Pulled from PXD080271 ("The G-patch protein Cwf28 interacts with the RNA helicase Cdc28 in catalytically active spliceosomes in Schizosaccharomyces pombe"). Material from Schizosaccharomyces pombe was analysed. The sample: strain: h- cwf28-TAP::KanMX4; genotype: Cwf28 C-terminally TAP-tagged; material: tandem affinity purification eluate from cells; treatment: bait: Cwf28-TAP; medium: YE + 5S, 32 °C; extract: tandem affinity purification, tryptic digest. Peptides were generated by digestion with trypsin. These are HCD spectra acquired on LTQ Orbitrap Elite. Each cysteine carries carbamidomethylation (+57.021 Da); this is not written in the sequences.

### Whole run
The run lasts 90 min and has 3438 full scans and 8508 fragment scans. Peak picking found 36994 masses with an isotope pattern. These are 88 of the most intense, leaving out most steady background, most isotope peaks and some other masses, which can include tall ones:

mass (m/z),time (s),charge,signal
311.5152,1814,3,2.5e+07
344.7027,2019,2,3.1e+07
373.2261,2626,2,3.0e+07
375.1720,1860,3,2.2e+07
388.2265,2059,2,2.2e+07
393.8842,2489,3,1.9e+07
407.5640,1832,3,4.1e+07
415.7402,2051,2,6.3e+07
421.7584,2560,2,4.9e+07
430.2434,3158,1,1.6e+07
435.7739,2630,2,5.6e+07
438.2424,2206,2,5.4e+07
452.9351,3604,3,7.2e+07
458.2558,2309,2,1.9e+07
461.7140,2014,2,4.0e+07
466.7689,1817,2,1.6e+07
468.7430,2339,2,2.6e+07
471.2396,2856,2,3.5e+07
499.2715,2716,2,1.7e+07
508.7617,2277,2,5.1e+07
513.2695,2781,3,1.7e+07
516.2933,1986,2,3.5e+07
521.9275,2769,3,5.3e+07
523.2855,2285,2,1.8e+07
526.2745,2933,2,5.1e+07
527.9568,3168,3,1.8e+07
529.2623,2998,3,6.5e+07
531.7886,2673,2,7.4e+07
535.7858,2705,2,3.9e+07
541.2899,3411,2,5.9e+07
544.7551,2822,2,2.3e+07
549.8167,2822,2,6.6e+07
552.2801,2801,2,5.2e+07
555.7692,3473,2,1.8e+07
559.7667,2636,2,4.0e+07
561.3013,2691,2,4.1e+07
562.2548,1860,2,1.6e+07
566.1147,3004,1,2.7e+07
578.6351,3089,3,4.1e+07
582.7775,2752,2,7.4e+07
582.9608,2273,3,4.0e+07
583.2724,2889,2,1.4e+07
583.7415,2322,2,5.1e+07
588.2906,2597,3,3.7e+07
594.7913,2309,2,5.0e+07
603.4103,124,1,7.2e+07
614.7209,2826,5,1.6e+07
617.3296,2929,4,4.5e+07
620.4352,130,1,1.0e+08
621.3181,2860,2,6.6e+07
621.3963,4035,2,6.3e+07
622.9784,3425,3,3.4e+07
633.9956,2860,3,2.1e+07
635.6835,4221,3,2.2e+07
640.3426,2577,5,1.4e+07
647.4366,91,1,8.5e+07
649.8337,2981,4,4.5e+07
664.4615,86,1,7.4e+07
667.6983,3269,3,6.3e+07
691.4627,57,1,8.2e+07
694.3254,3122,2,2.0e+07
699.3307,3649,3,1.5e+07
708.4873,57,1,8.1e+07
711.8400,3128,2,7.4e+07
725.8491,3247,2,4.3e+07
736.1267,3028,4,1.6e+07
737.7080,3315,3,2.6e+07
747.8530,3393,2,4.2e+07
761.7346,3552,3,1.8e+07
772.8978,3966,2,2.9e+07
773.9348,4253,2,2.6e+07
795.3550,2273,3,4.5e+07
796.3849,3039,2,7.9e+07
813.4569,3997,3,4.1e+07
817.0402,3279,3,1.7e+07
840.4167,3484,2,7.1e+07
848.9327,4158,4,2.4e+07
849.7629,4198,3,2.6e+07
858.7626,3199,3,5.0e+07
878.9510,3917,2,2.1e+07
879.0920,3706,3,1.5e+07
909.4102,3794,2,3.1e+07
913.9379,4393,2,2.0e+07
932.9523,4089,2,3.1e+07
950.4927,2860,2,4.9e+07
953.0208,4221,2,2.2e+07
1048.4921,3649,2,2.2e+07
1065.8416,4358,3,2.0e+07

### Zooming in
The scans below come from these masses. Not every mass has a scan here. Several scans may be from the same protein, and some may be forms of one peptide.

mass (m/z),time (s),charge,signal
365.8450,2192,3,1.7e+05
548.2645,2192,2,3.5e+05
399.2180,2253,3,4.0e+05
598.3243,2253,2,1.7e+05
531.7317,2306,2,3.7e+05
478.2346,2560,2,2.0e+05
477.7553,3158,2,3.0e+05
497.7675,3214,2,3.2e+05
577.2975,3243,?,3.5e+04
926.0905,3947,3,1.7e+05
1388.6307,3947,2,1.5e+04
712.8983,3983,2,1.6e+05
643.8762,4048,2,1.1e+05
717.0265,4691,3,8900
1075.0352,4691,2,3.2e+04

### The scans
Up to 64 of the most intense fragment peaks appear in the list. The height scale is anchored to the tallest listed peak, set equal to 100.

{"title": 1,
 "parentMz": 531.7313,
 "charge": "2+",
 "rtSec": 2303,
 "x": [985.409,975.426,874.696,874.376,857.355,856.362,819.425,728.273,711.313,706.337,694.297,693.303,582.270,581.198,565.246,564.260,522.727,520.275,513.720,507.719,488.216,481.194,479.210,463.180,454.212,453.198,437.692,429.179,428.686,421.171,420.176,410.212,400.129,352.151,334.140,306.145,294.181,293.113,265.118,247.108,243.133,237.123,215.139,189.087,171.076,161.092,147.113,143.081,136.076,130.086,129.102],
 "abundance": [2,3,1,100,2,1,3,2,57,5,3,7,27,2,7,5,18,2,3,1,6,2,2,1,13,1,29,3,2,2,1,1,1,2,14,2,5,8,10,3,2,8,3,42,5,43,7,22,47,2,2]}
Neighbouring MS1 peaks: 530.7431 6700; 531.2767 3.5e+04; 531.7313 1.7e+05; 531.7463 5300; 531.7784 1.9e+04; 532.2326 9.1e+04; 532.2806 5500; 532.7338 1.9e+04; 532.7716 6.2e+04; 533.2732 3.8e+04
ID: STYEQCFK
Match probability: 99%
Annotated peaks: y1-H2O at 129.102 | y1-NH3 at 130.086 | immonium Y at 136.076 | y1 at 147.113 | a2 at 161.092 | b2-H2O at 171.076 | b2 at 189.087 | TY-CO internal at 237.123 | TY-H2O internal at 247.108 | TY internal at 265.118 | YE internal at 293.113 | y2 at 294.181 | b3-H2O at 334.140 | b3 at 352.151 | YEQ internal at 421.171 | y6-H2O++ at 428.686 | y6-NH3++ at 429.179 | y6++ at 437.692 | a4 at 453.198 | y3 at 454.212 | b4-H2O at 463.180 | y7-H2O++ at 479.210 | b4 at 481.194 | y7++ at 488.216 | parent-H2O++ at 522.727 | y4-H2O at 564.260 | y4-NH3 at 565.246 | y4 at 582.270 | y5-H2O at 693.303 | y5 at 711.313 | y6-H2O at 856.362 | y6-NH3 at 857.355 | y6 at 874.376 | y7 at 975.426

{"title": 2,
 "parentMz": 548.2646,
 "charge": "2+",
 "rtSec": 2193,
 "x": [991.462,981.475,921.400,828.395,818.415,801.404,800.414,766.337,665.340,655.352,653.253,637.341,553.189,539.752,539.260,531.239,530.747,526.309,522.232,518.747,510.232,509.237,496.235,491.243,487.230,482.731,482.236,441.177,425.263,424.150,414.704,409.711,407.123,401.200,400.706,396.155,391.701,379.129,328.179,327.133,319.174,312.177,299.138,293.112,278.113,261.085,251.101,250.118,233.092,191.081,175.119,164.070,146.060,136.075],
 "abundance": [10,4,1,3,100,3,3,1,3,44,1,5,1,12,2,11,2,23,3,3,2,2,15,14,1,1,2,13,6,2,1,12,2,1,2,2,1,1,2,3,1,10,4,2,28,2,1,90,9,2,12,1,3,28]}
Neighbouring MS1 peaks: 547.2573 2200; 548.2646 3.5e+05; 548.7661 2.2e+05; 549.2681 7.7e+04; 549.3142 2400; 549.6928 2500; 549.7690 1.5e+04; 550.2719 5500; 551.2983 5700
ID: NYYETIHR
Match probability: 99%
Annotated peaks: immonium Y at 136.075 | y1 at 175.119 | a2 at 250.118 | b2-NH3 at 261.085 | b2 at 278.113 | YE internal at 293.112 | YY-CO internal at 299.138 | y2 at 312.177 | y5-H2O++ at 319.174 | YY internal at 327.133 | y5++ at 328.179 | y6-H2O++ at 400.706 | y6-NH3++ at 401.200 | y6++ at 409.711 | b3-NH3 at 424.150 | y3 at 425.263 | b3 at 441.177 | y7-H2O++ at 482.236 | y7-NH3++ at 482.731 | y7++ at 491.243 | y4 at 526.309 | parent-H2O++ at 539.260 | parent-NH3++ at 539.752 | b4-NH3 at 553.189 | y5-H2O at 637.341 | b5-H2O at 653.253 | y5 at 655.352 | b6-H2O at 766.337 | y6 at 818.415 | b7 at 921.400 | y7 at 981.475

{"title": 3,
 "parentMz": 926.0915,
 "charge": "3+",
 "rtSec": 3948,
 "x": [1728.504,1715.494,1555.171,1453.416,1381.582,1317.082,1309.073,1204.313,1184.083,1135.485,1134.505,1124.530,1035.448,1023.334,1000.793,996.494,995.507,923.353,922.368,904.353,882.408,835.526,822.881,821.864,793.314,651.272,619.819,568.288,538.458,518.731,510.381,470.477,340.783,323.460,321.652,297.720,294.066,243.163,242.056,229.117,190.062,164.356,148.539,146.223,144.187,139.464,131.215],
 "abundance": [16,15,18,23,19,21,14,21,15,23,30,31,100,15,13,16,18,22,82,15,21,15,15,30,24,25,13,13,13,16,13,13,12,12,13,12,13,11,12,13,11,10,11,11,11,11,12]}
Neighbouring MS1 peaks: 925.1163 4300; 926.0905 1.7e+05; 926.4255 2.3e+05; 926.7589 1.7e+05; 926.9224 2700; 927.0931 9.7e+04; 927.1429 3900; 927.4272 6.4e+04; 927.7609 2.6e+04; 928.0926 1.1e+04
ID: IDLPEGQEIELCNMVIECNSQER
Match probability: 90%
Annotated peaks: b2 at 229.117 | b5 at 568.288 | y6 at 793.314 | b8 at 882.408 | y7-H2O at 904.353 | y7 at 922.368 | b9 at 995.507 | y8 at 1035.448 | b10 at 1124.530 | y9 at 1134.505

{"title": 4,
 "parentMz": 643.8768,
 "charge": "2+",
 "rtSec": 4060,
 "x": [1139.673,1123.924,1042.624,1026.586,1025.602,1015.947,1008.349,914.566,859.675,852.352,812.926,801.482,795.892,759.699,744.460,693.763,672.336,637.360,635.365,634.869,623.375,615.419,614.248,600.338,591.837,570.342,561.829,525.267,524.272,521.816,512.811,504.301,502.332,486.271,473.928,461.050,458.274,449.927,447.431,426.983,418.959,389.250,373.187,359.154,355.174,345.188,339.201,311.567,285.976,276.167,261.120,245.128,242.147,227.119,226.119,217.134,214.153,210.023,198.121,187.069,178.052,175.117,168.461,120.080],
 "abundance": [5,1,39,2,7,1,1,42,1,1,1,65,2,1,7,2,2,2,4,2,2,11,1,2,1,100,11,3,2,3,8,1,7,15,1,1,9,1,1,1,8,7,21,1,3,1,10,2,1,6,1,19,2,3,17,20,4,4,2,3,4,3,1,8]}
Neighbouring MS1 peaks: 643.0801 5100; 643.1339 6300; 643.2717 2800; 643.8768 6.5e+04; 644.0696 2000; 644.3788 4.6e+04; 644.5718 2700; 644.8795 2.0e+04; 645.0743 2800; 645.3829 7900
ID: FPQIGELLLTR
Match probability: 99%
Annotated peaks: immonium F at 120.080 | y1 at 175.117 | GE internal at 187.069 | QI-CO internal at 214.153 | a2 at 217.134 | PQ internal at 226.119 | b2-H2O at 227.119 | QI internal at 242.147 | b2 at 245.128 | y2 at 276.167 | PQI internal at 339.201 | a3 at 345.188 | b3-H2O at 355.174 | b3 at 373.187 | y3 at 389.250 | a4 at 458.274 | b4 at 486.271 | y4 at 502.332 | y9-H2O++ at 512.811 | y9++ at 521.816 | PQIGE internal at 525.267 | y10-NH3++ at 561.829 | y10++ at 570.342 | y5 at 615.419 | parent-H2O++ at 634.869 | parent-NH3++ at 635.365 | b6 at 672.336 | y6 at 744.460 | y7 at 801.482 | y8 at 914.566 | y9-NH3 at 1025.602 | y9 at 1042.624 | y10 at 1139.673

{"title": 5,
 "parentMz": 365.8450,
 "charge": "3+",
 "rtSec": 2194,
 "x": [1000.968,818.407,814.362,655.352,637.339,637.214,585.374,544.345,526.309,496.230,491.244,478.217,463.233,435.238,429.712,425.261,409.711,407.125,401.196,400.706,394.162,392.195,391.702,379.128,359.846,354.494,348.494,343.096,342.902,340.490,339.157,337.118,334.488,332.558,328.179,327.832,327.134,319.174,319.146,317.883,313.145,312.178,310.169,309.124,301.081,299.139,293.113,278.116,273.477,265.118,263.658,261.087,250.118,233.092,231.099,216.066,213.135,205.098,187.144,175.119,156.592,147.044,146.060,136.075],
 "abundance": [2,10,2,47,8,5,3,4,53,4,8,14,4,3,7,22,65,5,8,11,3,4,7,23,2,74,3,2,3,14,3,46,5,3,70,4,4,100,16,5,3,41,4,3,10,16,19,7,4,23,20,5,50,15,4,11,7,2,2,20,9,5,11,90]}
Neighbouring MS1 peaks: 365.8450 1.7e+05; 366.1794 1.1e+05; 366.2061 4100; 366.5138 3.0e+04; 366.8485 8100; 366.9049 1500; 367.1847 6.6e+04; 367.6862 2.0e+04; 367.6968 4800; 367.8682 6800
Same neutral mass as scan 2, in a different charge state and at about the same time. The peaks in common include that scan's y2, y3, y4, y5, y5++, y6, y6++ and y7++.
ID: NYYETIHR
Match probability: 99%
Annotated peaks: immonium Y at 136.075 | y2++ at 156.592 | y1 at 175.119 | y3++ at 213.135 | ET internal at 231.099 | a2 at 250.118 | b2-NH3 at 261.087 | y4++ at 263.658 | YE-CO internal at 265.118 | y6+++ at 273.477 | b2 at 278.116 | YE internal at 293.113 | YY-CO internal at 299.139 | y2 at 312.178 | y5-H2O++ at 319.174 | YY internal at 327.134 | y7+++ at 327.832 | y5++ at 328.179 | YET internal at 394.162 | y6-H2O++ at 400.706 | y6-NH3++ at 401.196 | y6++ at 409.711 | y3 at 425.261 | y7++ at 491.244 | y4 at 526.309 | y5-H2O at 637.339 | y5 at 655.352 | y6 at 818.407

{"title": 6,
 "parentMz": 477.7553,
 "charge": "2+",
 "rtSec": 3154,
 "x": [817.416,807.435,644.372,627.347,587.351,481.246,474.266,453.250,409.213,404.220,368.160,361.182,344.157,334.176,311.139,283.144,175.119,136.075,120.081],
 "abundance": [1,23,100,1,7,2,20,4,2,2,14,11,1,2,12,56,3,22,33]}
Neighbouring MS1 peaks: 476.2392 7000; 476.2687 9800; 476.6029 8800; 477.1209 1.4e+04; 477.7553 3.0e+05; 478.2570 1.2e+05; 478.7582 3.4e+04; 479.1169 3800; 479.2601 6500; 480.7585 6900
ID: FYGLIGER
Match probability: 99%
Annotated peaks: immonium F at 120.081 | immonium Y at 136.075 | y1 at 175.119 | a2 at 283.144 | b2 at 311.139 | YGL internal at 334.176 | y3-NH3 at 344.157 | y3 at 361.182 | b3 at 368.160 | y7++ at 404.220 | a4 at 453.250 | y4 at 474.266 | b4 at 481.246 | y5 at 587.351 | y6-NH3 at 627.347 | y6 at 644.372 | y7 at 807.435

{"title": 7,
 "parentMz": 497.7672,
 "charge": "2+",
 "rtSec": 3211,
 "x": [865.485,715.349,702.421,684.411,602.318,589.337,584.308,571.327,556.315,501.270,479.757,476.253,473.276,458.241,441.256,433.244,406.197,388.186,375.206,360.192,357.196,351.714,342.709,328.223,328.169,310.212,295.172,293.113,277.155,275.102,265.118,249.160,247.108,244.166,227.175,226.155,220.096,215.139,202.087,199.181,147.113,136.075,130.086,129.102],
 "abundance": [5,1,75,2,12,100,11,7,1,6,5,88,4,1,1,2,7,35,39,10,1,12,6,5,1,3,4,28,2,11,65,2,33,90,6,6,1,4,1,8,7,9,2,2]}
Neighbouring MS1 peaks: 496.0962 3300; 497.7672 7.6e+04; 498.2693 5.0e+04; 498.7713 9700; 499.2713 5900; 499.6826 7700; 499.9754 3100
ID: EYLLTMPK
Match probability: 99%
Annotated peaks: y1-H2O at 129.102 | y1-NH3 at 130.086 | immonium Y at 136.075 | y1 at 147.113 | LL-CO internal at 199.181 | LT internal at 215.139 | y2-H2O at 226.155 | LL internal at 227.175 | y2 at 244.166 | YL-CO internal at 249.160 | a2 at 265.118 | b2-H2O at 275.102 | YL internal at 277.155 | b2 at 293.113 | y5++ at 295.172 | LLT-H2O internal at 310.212 | LLT internal at 328.223 | y6-H2O++ at 342.709 | y6++ at 351.714 | y3-H2O at 357.196 | y3 at 375.206 | b3-H2O at 388.186 | b3 at 406.197 | y7++ at 433.244 | y4-H2O at 458.241 | y4 at 476.253 | b4-H2O at 501.270 | y5-H2O at 571.327 | y5 at 589.337 | b5-H2O at 602.318 | y6-H2O at 684.411 | y6 at 702.421 | y7 at 865.485

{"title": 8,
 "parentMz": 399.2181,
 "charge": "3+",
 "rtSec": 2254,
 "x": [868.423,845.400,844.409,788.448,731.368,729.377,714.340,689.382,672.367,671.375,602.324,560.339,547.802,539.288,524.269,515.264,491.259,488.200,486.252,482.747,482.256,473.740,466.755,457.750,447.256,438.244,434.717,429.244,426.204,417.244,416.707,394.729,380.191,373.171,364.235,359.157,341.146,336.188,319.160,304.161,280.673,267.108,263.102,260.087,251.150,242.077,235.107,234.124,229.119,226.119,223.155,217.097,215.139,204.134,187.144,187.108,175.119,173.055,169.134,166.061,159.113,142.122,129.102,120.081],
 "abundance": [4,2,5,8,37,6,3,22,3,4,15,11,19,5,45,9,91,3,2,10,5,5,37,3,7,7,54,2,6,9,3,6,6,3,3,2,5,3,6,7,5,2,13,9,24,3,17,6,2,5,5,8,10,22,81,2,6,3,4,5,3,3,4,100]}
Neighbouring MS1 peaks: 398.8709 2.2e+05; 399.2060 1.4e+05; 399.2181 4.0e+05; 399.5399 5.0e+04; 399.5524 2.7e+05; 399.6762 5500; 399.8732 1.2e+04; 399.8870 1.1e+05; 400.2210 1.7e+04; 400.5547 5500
ID: TILHEGQLER
Match probability: 99%
Annotated peaks: y1 at 175.119 | a2 at 187.144 | b2 at 215.139 | LH-CO internal at 223.155 | LH internal at 251.150 | HE internal at 267.108 | y2 at 304.161 | ILH internal at 364.235 | LHE internal at 380.191 | y3 at 417.244 | y7-NH3++ at 426.204 | y7++ at 434.717 | y8-H2O++ at 482.256 | y8-NH3++ at 482.747 | y8++ at 491.259 | y9-NH3++ at 539.288 | y9++ at 547.802 | y5 at 602.324 | y6-NH3 at 714.340 | y6 at 731.368 | y7 at 868.423
Looks chimeric with: FDGSVEIKDGK (3+), giving y2 at 204.134 | b2 at 263.102 | y3 at 319.160 | y4 at 447.256 | y5 at 560.339 | y6 at 689.382 | y7 at 788.448

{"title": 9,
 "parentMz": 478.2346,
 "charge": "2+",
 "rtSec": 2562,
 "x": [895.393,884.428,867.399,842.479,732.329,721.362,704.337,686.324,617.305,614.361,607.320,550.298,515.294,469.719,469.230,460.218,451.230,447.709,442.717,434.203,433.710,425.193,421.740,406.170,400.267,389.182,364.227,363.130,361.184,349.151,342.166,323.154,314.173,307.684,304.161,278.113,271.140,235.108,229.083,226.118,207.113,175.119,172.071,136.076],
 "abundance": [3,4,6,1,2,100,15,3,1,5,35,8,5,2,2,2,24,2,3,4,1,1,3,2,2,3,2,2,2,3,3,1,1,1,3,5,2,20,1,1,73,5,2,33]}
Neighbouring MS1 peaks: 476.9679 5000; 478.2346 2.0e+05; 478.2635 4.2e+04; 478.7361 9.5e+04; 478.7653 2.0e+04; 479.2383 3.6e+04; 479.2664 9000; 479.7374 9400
ID: AYNGVFER
Match probability: 99%
Annotated peaks: immonium Y at 136.076 | NG internal at 172.071 | y1 at 175.119 | a2 at 207.113 | b2 at 235.108 | NGV internal at 271.140 | YN internal at 278.113 | y2 at 304.161 | b3 at 349.151 | y6++ at 361.184 | b4 at 406.170 | y7-H2O++ at 433.710 | y3-NH3 at 434.203 | y7++ at 442.717 | y3 at 451.230 | parent-H2O++ at 469.230 | parent-NH3++ at 469.719 | y4 at 550.298 | y5 at 607.320 | y6-NH3 at 704.337 | y6 at 721.362 | y7-NH3 at 867.399 | y7 at 884.428

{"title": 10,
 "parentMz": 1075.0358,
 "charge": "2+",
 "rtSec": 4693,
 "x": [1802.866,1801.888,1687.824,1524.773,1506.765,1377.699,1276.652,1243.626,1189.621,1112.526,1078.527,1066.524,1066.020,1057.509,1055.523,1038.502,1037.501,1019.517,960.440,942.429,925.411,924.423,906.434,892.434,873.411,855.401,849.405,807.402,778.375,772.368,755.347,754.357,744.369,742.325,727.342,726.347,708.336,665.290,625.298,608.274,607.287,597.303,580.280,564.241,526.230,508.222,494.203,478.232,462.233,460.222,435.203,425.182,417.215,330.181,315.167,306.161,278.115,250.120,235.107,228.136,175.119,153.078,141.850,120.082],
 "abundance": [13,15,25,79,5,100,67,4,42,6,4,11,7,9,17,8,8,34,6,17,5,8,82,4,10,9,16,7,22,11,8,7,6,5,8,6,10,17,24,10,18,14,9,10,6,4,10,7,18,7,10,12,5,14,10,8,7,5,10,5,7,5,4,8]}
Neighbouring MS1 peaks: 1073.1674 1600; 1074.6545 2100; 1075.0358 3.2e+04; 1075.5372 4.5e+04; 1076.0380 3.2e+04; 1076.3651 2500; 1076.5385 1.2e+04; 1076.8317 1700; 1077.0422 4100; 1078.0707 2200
ID: FSINYFTSIGLGALTEEMR
Match probability: 99%
Annotated peaks: immonium F at 120.082 | y1 at 175.119 | b2 at 235.107 | NY-CO internal at 250.120 | NY internal at 278.115 | y2 at 306.161 | SIN internal at 315.167 | b3-H2O at 330.181 | NYF internal at 425.182 | y3 at 435.203 | b4 at 462.233 | NYFT internal at 526.230 | y4 at 564.241 | a5 at 597.303 | b5-H2O at 607.287 | b5-NH3 at 608.274 | b5 at 625.298 | y5 at 665.290 | a6 at 744.369 | b6-H2O at 754.357 | b6-NH3 at 755.347 | b6 at 772.368 | y6 at 778.375 | y7 at 849.405 | b7-H2O at 855.401 | b7 at 873.411 | y16-H2O++ at 892.434 | y8 at 906.434 | b8-H2O at 942.429 | b8 at 960.440 | y9 at 1019.517 | b9-H2O at 1055.523 | parent-H2O++ at 1066.020 | parent-NH3++ at 1066.524 | b10-H2O at 1112.526 | y11 at 1189.621 | b11 at 1243.626 | y12 at 1276.652 | y13 at 1377.699 | y14-H2O at 1506.765 | y14 at 1524.773 | y15 at 1687.824 | y16 at 1801.888

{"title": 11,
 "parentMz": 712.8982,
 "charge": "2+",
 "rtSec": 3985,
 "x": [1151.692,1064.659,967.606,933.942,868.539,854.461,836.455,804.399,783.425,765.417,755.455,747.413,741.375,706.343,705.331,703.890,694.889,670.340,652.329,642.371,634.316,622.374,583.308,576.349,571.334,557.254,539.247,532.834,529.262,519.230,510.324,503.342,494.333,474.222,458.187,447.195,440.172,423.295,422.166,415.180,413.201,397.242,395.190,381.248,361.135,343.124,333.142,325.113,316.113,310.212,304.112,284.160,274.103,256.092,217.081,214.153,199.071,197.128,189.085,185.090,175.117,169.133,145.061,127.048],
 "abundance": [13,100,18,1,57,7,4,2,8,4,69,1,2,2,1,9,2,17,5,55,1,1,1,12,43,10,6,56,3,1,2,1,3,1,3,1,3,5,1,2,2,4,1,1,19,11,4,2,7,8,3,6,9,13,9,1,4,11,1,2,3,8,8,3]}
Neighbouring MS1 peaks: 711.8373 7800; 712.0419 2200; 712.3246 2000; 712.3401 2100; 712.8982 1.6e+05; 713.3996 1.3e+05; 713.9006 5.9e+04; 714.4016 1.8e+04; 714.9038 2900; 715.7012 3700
ID: GSESPVILAPWLR
Match probability: 99%
Annotated peaks: b2-H2O at 127.048 | b2 at 145.061 | PV-CO internal at 169.133 | y1 at 175.117 | SP internal at 185.090 | SE-CO internal at 189.085 | PV internal at 197.128 | SE-H2O internal at 199.071 | SE internal at 217.081 | b3-H2O at 256.092 | b3 at 274.103 | SPV internal at 284.160 | SES internal at 304.112 | PVI internal at 310.212 | a4 at 333.142 | b4-H2O at 343.124 | b4 at 361.135 | SPVI internal at 397.242 | ESPV internal at 413.201 | PVIL internal at 423.295 | b5-H2O at 440.172 | b5 at 458.187 | PVILA internal at 494.333 | a6 at 529.262 | y9++ at 532.834 | b6-H2O at 539.247 | b6 at 557.254 | y4 at 571.334 | y10++ at 576.349 | y5 at 642.371 | b7-H2O at 652.329 | b7 at 670.340 | parent-H2O++ at 703.890 | y6 at 755.455 | b8-H2O at 765.417 | b8 at 783.425 | b9-H2O at 836.455 | b9 at 854.461 | y7 at 868.539 | y8 at 967.606 | y9 at 1064.659 | y10 at 1151.692

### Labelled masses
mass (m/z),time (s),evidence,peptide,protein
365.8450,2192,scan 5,NYYETIHR,cwf22
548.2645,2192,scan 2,NYYETIHR,cwf22
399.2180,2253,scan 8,TILHEGQLER,cwf22
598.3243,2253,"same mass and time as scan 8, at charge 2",TILHEGQLER,cwf22
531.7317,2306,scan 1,STYEQCFK,cwf22
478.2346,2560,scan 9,AYNGVFER,cwf22
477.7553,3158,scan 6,FYGLIGER,cwf22
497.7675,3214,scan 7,EYLLTMPK,cwf22
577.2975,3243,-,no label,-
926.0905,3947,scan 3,IDLPEGQEIELCNMVIECNSQER,cwf22
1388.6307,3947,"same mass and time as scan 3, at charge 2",IDLPEGQEIELCNMVIECNSQER,cwf22
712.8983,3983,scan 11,GSESPVILAPWLR,cwf22
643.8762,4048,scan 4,FPQIGELLLTR,cwf22
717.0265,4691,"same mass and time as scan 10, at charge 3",FSINYFTSIGLGALTEEMR,cwf22
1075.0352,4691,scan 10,FSINYFTSIGLGALTEEMR,cwf22

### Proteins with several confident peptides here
- Scans 1, 2, 3, 4, 5, 6, 7, 8, 9, 10 and 11: 10 peptides of Pre-mRNA-splicing factor cwf22 (cwf22, Q9P6R9). These scans cover residues 187-197, 272-279, 282-291, 436-458, 463-470, 480-495, 583-609 and 850-862 of its 887 residues.